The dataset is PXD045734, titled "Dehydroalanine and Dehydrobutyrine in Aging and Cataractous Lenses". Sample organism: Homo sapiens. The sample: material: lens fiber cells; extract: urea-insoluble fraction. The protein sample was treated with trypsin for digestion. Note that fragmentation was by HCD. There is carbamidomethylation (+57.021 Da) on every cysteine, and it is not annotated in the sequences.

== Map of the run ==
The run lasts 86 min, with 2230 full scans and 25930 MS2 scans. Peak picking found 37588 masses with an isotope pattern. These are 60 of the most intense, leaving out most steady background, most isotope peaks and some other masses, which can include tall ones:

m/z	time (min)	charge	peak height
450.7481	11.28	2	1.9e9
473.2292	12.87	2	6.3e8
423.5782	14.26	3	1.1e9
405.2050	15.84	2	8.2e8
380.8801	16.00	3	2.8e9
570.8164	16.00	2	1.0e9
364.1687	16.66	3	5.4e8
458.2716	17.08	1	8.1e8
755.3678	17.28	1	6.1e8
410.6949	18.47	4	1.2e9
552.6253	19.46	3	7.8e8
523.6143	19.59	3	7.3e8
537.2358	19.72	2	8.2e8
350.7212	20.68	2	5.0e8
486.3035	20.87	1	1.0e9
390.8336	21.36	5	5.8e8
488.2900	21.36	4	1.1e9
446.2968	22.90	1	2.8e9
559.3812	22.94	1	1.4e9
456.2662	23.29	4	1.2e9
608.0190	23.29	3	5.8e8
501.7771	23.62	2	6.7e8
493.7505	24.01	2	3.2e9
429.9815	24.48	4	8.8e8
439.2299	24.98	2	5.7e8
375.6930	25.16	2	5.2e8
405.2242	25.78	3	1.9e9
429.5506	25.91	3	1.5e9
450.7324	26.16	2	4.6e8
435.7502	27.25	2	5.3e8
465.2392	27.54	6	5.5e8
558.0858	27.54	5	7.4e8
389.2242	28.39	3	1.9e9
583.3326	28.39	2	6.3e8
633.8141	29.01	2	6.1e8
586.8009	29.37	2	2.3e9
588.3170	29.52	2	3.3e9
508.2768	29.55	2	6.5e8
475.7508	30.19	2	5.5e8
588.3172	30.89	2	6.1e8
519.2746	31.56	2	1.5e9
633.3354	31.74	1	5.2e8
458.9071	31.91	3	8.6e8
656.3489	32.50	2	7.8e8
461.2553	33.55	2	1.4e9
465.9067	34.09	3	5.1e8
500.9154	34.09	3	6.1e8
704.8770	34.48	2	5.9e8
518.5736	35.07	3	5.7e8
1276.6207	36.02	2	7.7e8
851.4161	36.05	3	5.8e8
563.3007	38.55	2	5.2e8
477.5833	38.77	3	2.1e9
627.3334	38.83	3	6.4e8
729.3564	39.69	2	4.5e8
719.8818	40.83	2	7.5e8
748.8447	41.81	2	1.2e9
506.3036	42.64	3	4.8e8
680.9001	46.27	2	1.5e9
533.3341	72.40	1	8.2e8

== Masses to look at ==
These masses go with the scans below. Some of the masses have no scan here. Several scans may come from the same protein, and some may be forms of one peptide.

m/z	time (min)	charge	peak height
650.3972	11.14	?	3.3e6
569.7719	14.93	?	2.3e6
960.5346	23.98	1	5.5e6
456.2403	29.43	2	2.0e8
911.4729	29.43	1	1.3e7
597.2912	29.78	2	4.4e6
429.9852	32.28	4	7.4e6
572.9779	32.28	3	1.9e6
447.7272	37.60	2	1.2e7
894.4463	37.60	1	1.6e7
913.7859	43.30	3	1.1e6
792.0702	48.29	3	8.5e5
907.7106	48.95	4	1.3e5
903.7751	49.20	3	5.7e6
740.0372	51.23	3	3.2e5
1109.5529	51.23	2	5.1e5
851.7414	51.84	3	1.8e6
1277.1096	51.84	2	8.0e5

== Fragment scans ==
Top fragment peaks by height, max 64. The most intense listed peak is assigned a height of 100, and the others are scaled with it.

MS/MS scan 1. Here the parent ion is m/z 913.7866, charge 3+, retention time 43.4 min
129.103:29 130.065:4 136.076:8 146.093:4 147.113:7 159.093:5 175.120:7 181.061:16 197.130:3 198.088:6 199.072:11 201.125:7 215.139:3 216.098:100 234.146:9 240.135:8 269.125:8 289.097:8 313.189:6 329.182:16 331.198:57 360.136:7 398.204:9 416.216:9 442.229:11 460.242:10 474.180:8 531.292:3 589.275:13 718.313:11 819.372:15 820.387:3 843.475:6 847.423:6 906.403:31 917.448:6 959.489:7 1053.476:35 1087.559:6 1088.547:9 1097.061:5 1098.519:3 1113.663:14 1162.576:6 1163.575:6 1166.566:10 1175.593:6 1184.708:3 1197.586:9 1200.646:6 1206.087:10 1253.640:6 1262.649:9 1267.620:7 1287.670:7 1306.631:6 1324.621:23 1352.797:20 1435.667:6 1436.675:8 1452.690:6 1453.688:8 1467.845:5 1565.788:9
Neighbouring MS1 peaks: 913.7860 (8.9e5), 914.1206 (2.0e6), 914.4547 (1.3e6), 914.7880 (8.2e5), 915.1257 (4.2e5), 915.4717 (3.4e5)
Assignments: 129.103 = y1-H2O, 147.113 = y1, 197.130 = internal TL-H2O, 198.088 = b2-H2O, 199.072 = b2-NH3, 201.125 = internal IS, 215.139 = internal TL, 216.098 = b2, 234.146 = y2, 313.189 = y3-H2O, 329.182 = b3, 331.198 = y3, 398.204 = b4-H2O, 416.216 = b4, 442.229 = y4-H2O, 460.242 = y4, 589.275 = y5, 718.313 = y6, 819.372 = y7, 847.423 = y15(2+), 906.403 = y8, 917.448 = b8, 959.489 = y17-H2O(2+), 1053.476 = y9, 1088.547 = y19-NH3(2+), 1097.061 = y19(2+), 1162.576 = y20(2+), 1166.566 = y10, 1197.586 = y21-NH3(2+), 1206.087 = y21(2+), 1253.640 = y22-H2O(2+), 1262.649 = y22(2+), 1267.620 = y11, 1287.670 = b11, 1306.631 = y12-H2O, 1324.621 = y12, 1435.667 = y13-NH3, 1436.675 = y13-NH3 isotope, 1452.690 = y13, 1453.688 = y13 isotope, 1565.788 = y14
Top candidate: SQISMEQLEKLQGTLFSTEEEPSK
Match confidence: 99%
From: Carbonic anhydrase 14 (CA14, Q9ULX7)

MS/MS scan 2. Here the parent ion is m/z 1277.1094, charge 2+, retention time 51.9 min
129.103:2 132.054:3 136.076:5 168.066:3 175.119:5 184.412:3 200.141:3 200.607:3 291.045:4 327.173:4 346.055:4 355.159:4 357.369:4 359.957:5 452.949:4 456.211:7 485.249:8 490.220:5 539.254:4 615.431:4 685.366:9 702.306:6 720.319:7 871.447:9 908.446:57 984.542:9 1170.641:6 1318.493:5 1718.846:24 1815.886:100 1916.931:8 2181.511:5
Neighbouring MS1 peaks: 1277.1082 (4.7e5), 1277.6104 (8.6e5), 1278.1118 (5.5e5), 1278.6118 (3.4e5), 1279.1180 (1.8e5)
Assignments: 136.076 = imm(Y), 175.119 = y1, 485.249 = y3, 685.366 = y5, 720.319 = b7-H2O, 871.447 = y6, 908.446 = y14(2+), 984.542 = y7, 1170.641 = y9, 1718.846 = y13, 1815.886 = y14, 1916.931 = y15
Top candidate: YN[+0.9840]GSLTTPPCYQSVLWTVFYR
Match confidence: 90%
From: Carbonic anhydrase 14 (CA14, Q9ULX7)

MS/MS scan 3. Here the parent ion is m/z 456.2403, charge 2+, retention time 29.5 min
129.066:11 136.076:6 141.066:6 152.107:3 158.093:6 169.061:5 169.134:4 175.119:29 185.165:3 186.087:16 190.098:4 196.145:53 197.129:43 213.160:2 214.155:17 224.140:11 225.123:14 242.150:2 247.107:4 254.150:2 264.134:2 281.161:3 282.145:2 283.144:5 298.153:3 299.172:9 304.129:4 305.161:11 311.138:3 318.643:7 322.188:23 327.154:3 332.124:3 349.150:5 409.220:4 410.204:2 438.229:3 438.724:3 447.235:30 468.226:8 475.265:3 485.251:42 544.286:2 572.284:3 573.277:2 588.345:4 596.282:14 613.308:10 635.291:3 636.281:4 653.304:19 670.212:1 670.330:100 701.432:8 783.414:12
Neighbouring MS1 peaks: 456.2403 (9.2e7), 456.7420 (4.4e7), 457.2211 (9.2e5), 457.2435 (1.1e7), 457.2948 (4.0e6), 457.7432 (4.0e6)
Assignments: 136.076 = imm(Y), 158.093 = y1-NH3, 175.119 = y1, 186.087 = internal GQ, 214.155 = a2, 224.140 = b2-H2O, 225.123 = b2-NH3, 242.150 = b2, 281.161 = b3-H2O, 282.145 = b3-NH3, 283.144 = internal YF-CO, 299.172 = b3, 305.161 = y2-NH3, 311.138 = internal YF, 322.188 = y2, 327.154 = y5-NH3(2+), 349.150 = internal GQY, 409.220 = b4-H2O, 410.204 = b4-NH3, 447.235 = parent-H2O(2+), 468.226 = y3-NH3, 485.251 = y3, 572.284 = b5-H2O, 596.282 = y4-NH3, 613.308 = y4, 653.304 = y5-NH3, 670.330 = y5, 783.414 = y6
Top candidate: QLGQYFR
Match confidence: 99%
From: Carbonic anhydrase 14 (CA14, Q9ULX7)

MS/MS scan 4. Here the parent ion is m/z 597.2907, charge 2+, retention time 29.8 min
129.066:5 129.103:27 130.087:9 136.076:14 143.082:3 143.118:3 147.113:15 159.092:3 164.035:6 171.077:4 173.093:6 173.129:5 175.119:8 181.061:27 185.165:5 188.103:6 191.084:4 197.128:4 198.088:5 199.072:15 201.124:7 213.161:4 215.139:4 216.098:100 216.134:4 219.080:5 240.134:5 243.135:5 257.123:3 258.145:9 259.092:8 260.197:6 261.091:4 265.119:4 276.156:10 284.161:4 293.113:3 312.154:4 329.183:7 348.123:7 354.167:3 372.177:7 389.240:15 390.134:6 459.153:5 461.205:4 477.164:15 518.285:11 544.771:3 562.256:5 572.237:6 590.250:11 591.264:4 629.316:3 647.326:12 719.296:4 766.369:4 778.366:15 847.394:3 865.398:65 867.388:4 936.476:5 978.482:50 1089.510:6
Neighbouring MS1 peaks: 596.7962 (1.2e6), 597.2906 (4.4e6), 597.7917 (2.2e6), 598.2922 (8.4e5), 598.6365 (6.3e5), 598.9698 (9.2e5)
Relative to scan 1, the neutral mass is about 1545.77 Da lighter. Recurring here: that scan's b2, b3 and y1.
Assignments: 129.103 = y1-H2O, 130.087 = y1-NH3, 147.113 = y1, 173.129 = internal IS-CO, 188.103 = a2, 191.084 = internal SM-CO, 198.088 = b2-H2O, 199.072 = b2-NH3, 201.124 = internal IS, 215.139 = internal Q[+0.9840]L-CO, 216.098 = b2, 219.080 = internal SM, 243.135 = internal Q[+0.9840]L, 258.145 = y2-H2O, 259.092 = internal EQ[+0.9840], 261.091 = internal ME, 276.156 = y2, 312.154 = b3-NH3, 329.183 = b3, 348.123 = internal SME, 354.167 = internal EQ[+0.9840]L-H2O, 372.177 = internal EQ[+0.9840]L, 389.240 = y3, 390.134 = internal MEQ[+0.9840], 461.205 = internal ISME, 477.164 = internal SMEQ[+0.9840], 518.285 = y4, 544.771 = y9-H2O(2+), 629.316 = y5-H2O, 647.326 = y5, 778.366 = y6, 847.394 = y7-H2O, 865.398 = y7, 978.482 = y8, 1089.510 = y9-NH3
Top candidate: SQISMEQ[+0.9840]LEK
Match confidence: 99%
From: Carbonic anhydrase 14 (CA14, Q9ULX7)

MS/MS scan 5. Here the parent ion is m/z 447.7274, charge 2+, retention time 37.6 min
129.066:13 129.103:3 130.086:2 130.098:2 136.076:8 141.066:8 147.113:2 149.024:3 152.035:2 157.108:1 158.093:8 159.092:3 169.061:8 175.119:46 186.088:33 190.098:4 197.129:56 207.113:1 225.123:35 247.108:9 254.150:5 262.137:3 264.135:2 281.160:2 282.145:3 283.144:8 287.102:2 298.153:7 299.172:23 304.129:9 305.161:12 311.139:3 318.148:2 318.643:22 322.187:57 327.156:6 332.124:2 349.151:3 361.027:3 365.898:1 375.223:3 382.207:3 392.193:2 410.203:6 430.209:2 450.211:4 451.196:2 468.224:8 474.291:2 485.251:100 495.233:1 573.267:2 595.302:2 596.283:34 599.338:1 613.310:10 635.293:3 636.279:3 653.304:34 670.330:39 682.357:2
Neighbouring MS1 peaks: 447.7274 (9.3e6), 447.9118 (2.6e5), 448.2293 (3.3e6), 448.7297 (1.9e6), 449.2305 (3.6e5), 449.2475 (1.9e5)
Against scan 3, this peptide measures about 17.03 Da lighter. Shared peaks include that scan's y1, y2, y3, y4 and y5. Shifted by that mass: scan 3's b2 to 225.123, b3 to 282.145.
Assignments: 136.076 = imm(Y), 157.108 = y1-H2O, 158.093 = y1-NH3, 175.119 = y1, 186.088 = internal GQ, 197.129 = a2, 207.113 = b2-H2O, 225.123 = b2, 254.150 = a3, 264.135 = b3-H2O, 282.145 = b3, 283.144 = internal YF-CO, 299.172 = internal LGQ, 305.161 = y2-NH3, 311.139 = internal YF, 322.187 = y2, 327.156 = y5-NH3(2+), 349.151 = internal GQY, 382.207 = a4, 392.193 = b4-H2O, 410.203 = b4, 468.224 = y3-NH3, 485.251 = y3, 573.267 = b5, 595.302 = y4-H2O, 596.283 = y4-NH3, 613.310 = y4, 653.304 = y5-NH3, 670.330 = y5
Top candidate: [-17.0265]-QLGQYFR
Match confidence: 99%
From: Carbonic anhydrase 14 (CA14, Q9ULX7)

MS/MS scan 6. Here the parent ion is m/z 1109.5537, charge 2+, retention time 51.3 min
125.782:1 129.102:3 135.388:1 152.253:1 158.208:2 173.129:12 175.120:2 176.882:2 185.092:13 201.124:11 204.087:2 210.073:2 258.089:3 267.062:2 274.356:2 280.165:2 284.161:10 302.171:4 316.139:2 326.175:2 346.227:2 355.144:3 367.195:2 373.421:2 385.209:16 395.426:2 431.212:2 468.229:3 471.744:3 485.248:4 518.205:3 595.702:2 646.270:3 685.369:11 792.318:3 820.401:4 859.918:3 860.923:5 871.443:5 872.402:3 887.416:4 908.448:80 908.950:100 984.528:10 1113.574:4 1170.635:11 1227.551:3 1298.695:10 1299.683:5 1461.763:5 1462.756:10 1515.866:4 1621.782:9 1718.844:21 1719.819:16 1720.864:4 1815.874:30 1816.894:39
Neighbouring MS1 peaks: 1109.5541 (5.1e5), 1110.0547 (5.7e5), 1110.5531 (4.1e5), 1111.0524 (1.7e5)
Relative to scan 2, this peptide measures about 335.11 Da lighter. The peaks in common include scan 2's y3, y5, y6, y7, y9, y13, y14 and y14(2+).
Assignments: 173.129 = a2, 175.120 = y1, 201.124 = b2, 258.089 = internal PC, 284.161 = b3-H2O, 302.171 = b3, 355.144 = internal PPC, 385.209 = b4-H2O, 468.229 = y3-NH3, 485.248 = y3, 518.205 = internal PPCY, 646.270 = internal PPCYQ, 685.369 = y5, 859.918 = y13(2+), 871.443 = y6, 908.448 = y14(2+), 908.950 = y14(2+) isotope, 984.528 = y7, 1170.635 = y9, 1298.695 = y10, 1461.763 = y11, 1621.782 = y12, 1718.844 = y13, 1815.874 = y14
Top candidate: SLTTPPCYQSVLWTVFYR
Match confidence: 99%
From: Carbonic anhydrase 14 (CA14, Q9ULX7)

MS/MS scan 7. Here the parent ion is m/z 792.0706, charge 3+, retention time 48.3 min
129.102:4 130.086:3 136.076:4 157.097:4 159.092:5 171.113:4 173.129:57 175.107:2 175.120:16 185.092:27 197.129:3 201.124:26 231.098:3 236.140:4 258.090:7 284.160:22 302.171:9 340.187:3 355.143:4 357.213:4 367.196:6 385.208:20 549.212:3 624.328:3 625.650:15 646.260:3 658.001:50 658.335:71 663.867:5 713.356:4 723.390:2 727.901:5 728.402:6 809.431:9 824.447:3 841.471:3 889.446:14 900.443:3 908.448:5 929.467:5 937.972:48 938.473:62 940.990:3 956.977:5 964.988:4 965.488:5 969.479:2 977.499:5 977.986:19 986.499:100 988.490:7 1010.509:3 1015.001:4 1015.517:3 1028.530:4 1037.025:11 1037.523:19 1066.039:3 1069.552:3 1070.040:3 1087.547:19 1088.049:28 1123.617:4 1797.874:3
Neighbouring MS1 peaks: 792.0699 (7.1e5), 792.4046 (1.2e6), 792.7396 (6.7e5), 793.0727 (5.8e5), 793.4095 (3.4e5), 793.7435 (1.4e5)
Relative to scan 6, this peptide measures about 156.10 Da heavier. Shared peaks include scan 6's b2, b3 and y1. Moved by the same mass, divided by the ion's charge: scan 6's y5 to 841.471 (y6 here), y13(2+) to 937.972 (y14(2+) here), y14(2+) to 986.499 (y15(2+) here).
Assignments: 136.076 = imm(Y), 159.092 = imm(W), 173.129 = a2, 175.120 = y1, 201.124 = b2, 258.090 = internal PC, 284.160 = b3-H2O, 302.171 = b3, 355.143 = internal PPC, 385.208 = b4-H2O, 549.212 = internal PCYQ, 624.328 = y4-NH3, 663.867 = y10(2+), 723.390 = y5-NH3, 727.901 = y11(2+), 728.402 = y11(2+) isotope, 809.431 = y12(2+), 824.447 = y6-NH3, 841.471 = y6, 889.446 = y13(2+), 929.467 = y14-NH3(2+), 937.972 = y14(2+), 938.473 = y14(2+) isotope, 977.499 = y15-H2O(2+), 977.986 = y15-NH3(2+), 986.499 = y15(2+), 1037.025 = y16(2+), 1037.523 = y16(2+) isotope, 1087.547 = y17(2+), 1088.049 = y17(2+) isotope
Top candidate: SLTTPPCYQSVLWTVFYRR
Match confidence: 99%
From: Carbonic anhydrase 14 (CA14, Q9ULX7)

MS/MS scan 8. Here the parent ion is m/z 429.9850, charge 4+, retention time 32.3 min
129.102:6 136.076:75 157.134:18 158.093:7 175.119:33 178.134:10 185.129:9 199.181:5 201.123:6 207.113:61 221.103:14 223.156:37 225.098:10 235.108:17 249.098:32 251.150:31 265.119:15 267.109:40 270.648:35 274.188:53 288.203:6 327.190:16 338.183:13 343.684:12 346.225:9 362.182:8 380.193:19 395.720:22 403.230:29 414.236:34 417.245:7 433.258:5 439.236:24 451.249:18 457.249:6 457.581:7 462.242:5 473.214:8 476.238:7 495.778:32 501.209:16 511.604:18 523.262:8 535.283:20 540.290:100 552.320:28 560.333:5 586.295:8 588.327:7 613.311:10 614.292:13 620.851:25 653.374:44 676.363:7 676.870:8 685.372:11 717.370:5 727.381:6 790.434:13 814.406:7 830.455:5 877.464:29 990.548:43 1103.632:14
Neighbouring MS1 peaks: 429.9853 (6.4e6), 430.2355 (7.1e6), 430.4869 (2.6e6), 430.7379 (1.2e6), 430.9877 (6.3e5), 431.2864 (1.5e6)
Assignments: 136.076 = imm(Y), 157.134 = a2, 158.093 = y1-NH3, 175.119 = y1, 185.129 = b2, 201.123 = internal LS, 207.113 = internal AY-CO, 223.156 = internal HI-CO, 225.098 = internal SH, 235.108 = internal AY, 249.098 = internal EH-H2O, 251.150 = internal HI, 267.109 = internal EH, 270.648 = y4(2+), 274.188 = y2, 327.190 = y5(2+), 338.183 = internal LSH, 362.182 = internal EHI-H2O, 380.193 = internal EHI, 395.720 = y6(2+), 403.230 = y3, 414.236 = y10(3+), 439.236 = y7(2+), 457.249 = y11(3+), 457.581 = y11(3+) isotope, 495.778 = y8(2+), 501.209 = internal AYEH, 511.604 = y12(3+), 523.262 = y4-NH3, 535.283 = y13(3+), 540.290 = y4, 552.320 = y9(2+), 586.295 = a5, 614.292 = b5, 620.851 = y10(2+), 653.374 = y5, 676.363 = y11-H2O(2+), 676.870 = y11-H2O(2+) isotope, 685.372 = y11(2+), 727.381 = b6, 790.434 = y6, 877.464 = y7, 990.548 = y8, 1103.632 = y9
Top candidate: IAYEHILSHLHEVR
Match confidence: 99%
From: Carbonic anhydrase 14 (CA14, Q9ULX7)

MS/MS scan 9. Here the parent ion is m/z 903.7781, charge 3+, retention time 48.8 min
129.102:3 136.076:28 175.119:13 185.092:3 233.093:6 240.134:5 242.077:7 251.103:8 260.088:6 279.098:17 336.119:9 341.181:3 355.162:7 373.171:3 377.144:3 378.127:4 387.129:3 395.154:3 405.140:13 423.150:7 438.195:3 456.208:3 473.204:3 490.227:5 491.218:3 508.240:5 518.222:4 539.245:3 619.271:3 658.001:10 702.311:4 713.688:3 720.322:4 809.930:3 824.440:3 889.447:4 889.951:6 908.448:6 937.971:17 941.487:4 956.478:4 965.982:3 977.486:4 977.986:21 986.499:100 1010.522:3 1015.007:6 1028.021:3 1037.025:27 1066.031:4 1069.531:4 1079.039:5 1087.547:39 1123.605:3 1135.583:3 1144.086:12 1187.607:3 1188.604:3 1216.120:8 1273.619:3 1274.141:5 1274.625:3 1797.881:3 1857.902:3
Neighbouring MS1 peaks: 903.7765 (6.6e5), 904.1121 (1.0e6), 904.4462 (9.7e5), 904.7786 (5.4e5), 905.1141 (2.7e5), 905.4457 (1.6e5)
Relative to scan 7, the neutral mass is about 335.12 Da heavier. Recurring here: scan 7's y1, y13(2+), y14(2+), y15(2+), y16(2+) and y17(2+).
Assignments: 136.076 = imm(Y), 175.119 = y1, 242.077 = internal N[+0.9840]GS-H2O, 251.103 = a2, 260.088 = internal N[+0.9840]GS, 279.098 = b2, 336.119 = b3, 373.171 = internal N[+0.9840]GSL, 395.154 = a4, 405.140 = b4-H2O, 423.150 = b4, 518.222 = b5-H2O, 619.271 = b6-H2O, 720.322 = b7-H2O, 824.440 = y6-NH3, 889.447 = y13(2+), 889.951 = y13(2+) isotope, 937.971 = y14(2+), 977.486 = y15-H2O(2+), 977.986 = y15-NH3(2+), 986.499 = y15(2+), 1010.522 = y7-NH3, 1028.021 = y16-H2O(2+), 1037.025 = y16(2+), 1079.039 = y17-NH3(2+), 1087.547 = y17(2+), 1123.605 = y8-NH3, 1135.583 = y18-NH3(2+), 1144.086 = y18(2+), 1187.607 = y19(2+), 1216.120 = y20(2+), 1273.619 = y21(2+), 1857.902 = y14-NH3
Top candidate: YN[+0.9840]GSLTTPPCYQSVLWTVFYRR
Match confidence: 90%
From: Carbonic anhydrase 14 (CA14, Q9ULX7)

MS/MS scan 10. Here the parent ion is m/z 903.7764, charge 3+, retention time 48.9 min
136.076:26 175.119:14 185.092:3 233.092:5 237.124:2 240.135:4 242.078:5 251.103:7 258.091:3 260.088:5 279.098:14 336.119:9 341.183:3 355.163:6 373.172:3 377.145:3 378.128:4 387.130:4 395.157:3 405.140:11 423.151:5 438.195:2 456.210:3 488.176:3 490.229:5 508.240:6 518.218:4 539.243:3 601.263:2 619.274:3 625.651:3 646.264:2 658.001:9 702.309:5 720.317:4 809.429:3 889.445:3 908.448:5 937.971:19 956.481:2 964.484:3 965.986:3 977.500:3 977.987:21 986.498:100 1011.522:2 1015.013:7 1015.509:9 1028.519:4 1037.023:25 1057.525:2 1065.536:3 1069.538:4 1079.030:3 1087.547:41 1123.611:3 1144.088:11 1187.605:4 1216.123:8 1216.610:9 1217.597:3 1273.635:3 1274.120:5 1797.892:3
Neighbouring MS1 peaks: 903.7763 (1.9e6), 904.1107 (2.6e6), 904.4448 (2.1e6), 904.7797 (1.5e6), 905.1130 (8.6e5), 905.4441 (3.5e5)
Same precursor as scan 9 and at about the same time. The peaks in common include scan 9's y14(2+), y15(2+), y16(2+), y17(2+), y18(2+), y19(2+), y20(2+) and y21(2+).
Assignments: 136.076 = imm(Y), 175.119 = y1, 242.078 = internal N[+0.9840]GS-H2O, 251.103 = a2, 258.091 = internal PC, 260.088 = internal N[+0.9840]GS, 279.098 = b2, 336.119 = b3, 373.172 = internal N[+0.9840]GSL, 395.157 = a4, 405.140 = b4-H2O, 423.151 = b4, 619.274 = b6-H2O, 646.264 = internal PPCYQ, 720.317 = b7-H2O, 809.429 = y12(2+), 889.445 = y13(2+), 937.971 = y14(2+), 977.500 = y15-H2O(2+), 977.987 = y15-NH3(2+), 986.498 = y15(2+), 1028.519 = y16-NH3(2+), 1037.023 = y16(2+), 1079.030 = y17-NH3(2+), 1087.547 = y17(2+), 1123.611 = y8-NH3, 1144.088 = y18(2+), 1187.605 = y19(2+), 1216.123 = y20(2+), 1273.635 = y21(2+)
Top candidate: YN[+0.9840]GSLTTPPCYQSVLWTVFYRR
Match confidence: 98%
From: Carbonic anhydrase 14 (CA14, Q9ULX7)

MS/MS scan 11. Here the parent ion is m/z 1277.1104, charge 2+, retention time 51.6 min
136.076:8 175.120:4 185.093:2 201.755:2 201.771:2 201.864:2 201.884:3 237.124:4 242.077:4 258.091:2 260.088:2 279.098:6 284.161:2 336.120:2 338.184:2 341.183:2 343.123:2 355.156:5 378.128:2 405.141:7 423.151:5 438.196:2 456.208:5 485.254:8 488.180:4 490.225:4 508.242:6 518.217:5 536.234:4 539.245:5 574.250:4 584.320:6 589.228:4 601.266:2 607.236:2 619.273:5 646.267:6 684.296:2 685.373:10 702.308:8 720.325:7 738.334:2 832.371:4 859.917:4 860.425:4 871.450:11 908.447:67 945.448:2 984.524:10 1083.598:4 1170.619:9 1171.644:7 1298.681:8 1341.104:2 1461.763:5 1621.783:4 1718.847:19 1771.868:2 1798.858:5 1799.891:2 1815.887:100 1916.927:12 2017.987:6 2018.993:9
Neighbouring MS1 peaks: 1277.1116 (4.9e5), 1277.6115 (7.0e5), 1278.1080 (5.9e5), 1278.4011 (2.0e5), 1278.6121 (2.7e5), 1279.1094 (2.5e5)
The same precursor as scan 2 and at about the same time. Recurring here: that scan's y5, y6, y7, y9, y13, y14, y14(2+) and y15.
Assignments: 136.076 = imm(Y), 175.120 = y1, 242.077 = internal N[+0.9840]GS-H2O, 258.091 = internal PC, 260.088 = internal N[+0.9840]GS, 279.098 = b2, 336.120 = b3, 338.184 = y2, 405.141 = b4-H2O, 423.151 = b4, 485.254 = y3, 508.242 = a5, 518.217 = b5-H2O, 536.234 = b5, 584.320 = y4, 619.273 = b6-H2O, 646.267 = internal PPCYQ, 685.373 = y5, 720.325 = b7-H2O, 738.334 = b7, 859.917 = y13(2+), 860.425 = y13(2+) isotope, 871.450 = y6, 908.447 = y14(2+), 984.524 = y7, 1083.598 = y8, 1170.619 = y9, 1298.681 = y10, 1461.763 = y11, 1621.783 = y12, 1718.847 = y13, 1798.858 = y14-NH3, 1815.887 = y14, 1916.927 = y15, 2017.987 = y16, 2018.993 = y16 isotope
Top candidate: YN[+0.9840]GSLTTPPCYQSVLWTVFYR
Match confidence: 98%
From: Carbonic anhydrase 14 (CA14, Q9ULX7)

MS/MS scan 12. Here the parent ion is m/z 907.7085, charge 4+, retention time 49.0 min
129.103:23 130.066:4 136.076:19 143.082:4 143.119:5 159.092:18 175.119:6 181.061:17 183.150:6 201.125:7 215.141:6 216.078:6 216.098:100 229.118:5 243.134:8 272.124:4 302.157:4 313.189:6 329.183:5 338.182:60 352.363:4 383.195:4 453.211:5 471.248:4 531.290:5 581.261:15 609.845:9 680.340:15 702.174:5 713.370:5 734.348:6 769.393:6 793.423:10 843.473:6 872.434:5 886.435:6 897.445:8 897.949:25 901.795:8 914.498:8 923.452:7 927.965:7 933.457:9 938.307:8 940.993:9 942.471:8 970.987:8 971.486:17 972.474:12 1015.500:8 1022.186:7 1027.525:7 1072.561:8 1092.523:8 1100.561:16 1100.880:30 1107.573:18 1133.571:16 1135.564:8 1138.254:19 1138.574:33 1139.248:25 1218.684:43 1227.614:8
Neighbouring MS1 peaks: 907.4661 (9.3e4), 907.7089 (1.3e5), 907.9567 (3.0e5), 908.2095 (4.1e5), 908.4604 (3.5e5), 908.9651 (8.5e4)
Assignments: 136.076 = imm(Y), 175.119 = y1, 201.125 = internal IS, 215.141 = internal TL, 216.098 = b2, 243.134 = internal LE, 313.189 = internal PSK, 329.183 = b3, 338.182 = y2, 453.211 = y3, 581.261 = y4, 609.845 = y10(2+), 680.340 = y5, 793.423 = y6, 897.445 = y15(2+), 970.987 = y16(2+), 971.486 = y16(2+) isotope, 1027.525 = y17(2+), 1100.561 = y28(3+), 1138.254 = y29(3+), 1218.684 = y10, 1227.614 = y21(2+)
Top candidate: SQISMEQLEKLQ[+0.9840]GTLFSTEEEPSKLLVQN[+0.9840]YR
Match confidence: 55%
Lower-ranked matches: SQISMEQ[+0.9840]LEKLQGTLFSTEEEPSKLLVQN[+0.9840]YR [20%]; SQISMEQLEKLQGTLFSTEEEPSKLLVQN[+0.9840]YR picked at isotope +1 [5%]
From: Carbonic anhydrase 14 (CA14, Q9ULX7)

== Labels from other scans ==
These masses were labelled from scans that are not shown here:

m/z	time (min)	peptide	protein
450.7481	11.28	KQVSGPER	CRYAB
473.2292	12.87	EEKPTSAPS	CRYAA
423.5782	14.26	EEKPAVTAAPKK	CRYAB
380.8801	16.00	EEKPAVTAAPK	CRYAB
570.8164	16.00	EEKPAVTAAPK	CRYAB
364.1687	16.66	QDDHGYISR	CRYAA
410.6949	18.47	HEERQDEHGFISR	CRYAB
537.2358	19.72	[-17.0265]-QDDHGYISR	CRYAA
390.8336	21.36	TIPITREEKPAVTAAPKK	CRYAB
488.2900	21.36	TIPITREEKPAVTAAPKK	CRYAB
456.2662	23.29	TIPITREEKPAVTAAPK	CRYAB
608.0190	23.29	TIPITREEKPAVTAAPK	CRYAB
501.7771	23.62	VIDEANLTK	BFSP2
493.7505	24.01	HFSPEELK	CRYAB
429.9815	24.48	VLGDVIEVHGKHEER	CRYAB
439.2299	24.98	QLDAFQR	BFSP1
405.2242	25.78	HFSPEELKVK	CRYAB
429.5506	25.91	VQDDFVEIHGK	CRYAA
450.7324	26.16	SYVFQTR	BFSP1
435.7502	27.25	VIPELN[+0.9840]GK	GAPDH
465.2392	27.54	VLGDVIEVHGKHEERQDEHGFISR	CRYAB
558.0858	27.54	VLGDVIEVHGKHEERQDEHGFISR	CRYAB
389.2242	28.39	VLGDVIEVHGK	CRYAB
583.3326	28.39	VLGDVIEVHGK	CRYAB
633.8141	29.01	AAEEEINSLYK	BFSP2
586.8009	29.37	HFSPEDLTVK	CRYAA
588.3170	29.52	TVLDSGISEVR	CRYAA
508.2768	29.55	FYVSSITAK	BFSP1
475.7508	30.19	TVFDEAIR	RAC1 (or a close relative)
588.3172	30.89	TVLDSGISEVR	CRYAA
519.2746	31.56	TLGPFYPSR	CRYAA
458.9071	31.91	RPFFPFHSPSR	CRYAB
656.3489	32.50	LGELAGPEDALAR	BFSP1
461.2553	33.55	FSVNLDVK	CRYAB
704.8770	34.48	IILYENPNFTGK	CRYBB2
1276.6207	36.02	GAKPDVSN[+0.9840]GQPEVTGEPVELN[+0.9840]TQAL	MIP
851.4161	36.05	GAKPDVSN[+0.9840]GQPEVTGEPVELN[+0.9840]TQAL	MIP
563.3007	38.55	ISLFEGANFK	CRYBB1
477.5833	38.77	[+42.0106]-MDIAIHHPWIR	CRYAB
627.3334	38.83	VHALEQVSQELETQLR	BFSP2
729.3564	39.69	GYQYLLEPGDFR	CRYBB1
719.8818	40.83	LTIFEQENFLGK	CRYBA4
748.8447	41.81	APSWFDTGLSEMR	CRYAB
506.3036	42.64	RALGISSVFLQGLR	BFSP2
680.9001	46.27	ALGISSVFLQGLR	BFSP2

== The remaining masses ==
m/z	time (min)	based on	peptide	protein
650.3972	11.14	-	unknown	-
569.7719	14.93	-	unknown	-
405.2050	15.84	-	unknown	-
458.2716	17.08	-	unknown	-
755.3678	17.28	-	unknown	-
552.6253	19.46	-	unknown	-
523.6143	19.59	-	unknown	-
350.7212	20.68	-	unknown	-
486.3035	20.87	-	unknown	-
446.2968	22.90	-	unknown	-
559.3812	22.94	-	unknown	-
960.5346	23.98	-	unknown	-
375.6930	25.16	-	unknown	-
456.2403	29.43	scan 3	QLGQYFR	CA14
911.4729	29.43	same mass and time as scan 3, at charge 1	QLGQYFR	CA14
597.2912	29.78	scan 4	SQISMEQ[+0.9840]LEK	CA14
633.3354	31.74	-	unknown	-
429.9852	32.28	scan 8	IAYEHILSHLHEVR	CA14
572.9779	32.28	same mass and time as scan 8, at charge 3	IAYEHILSHLHEVR	CA14
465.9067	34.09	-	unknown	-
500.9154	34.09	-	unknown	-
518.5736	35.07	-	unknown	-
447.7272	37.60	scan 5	[-17.0265]-QLGQYFR	CA14
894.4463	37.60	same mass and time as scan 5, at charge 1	[-17.0265]-QLGQYFR	CA14
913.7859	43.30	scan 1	SQISMEQLEKLQGTLFSTEEEPSK	CA14
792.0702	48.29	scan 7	SLTTPPCYQSVLWTVFYRR	CA14
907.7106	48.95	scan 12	SQISMEQLEKLQ[+0.9840]GTLFSTEEEPSKLLVQN[+0.9840]YR (modification uncertain)	CA14
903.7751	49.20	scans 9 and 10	YN[+0.9840]GSLTTPPCYQSVLWTVFYRR	CA14
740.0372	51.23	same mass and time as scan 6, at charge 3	SLTTPPCYQSVLWTVFYR	CA14
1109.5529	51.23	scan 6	SLTTPPCYQSVLWTVFYR	CA14
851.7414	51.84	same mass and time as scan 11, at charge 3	YN[+0.9840]GSLTTPPCYQSVLWTVFYR	CA14
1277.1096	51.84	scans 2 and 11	YN[+0.9840]GSLTTPPCYQSVLWTVFYR	CA14
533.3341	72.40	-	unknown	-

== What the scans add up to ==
- Scans 1, 2, 3, 4, 5, 6, 7, 8, 9, 10, 11 and 12: 9 peptides of Carbonic anhydrase 14 (CA14, Q9ULX7). These scans cover residues 172-185 and 205-264 of its 337 residues.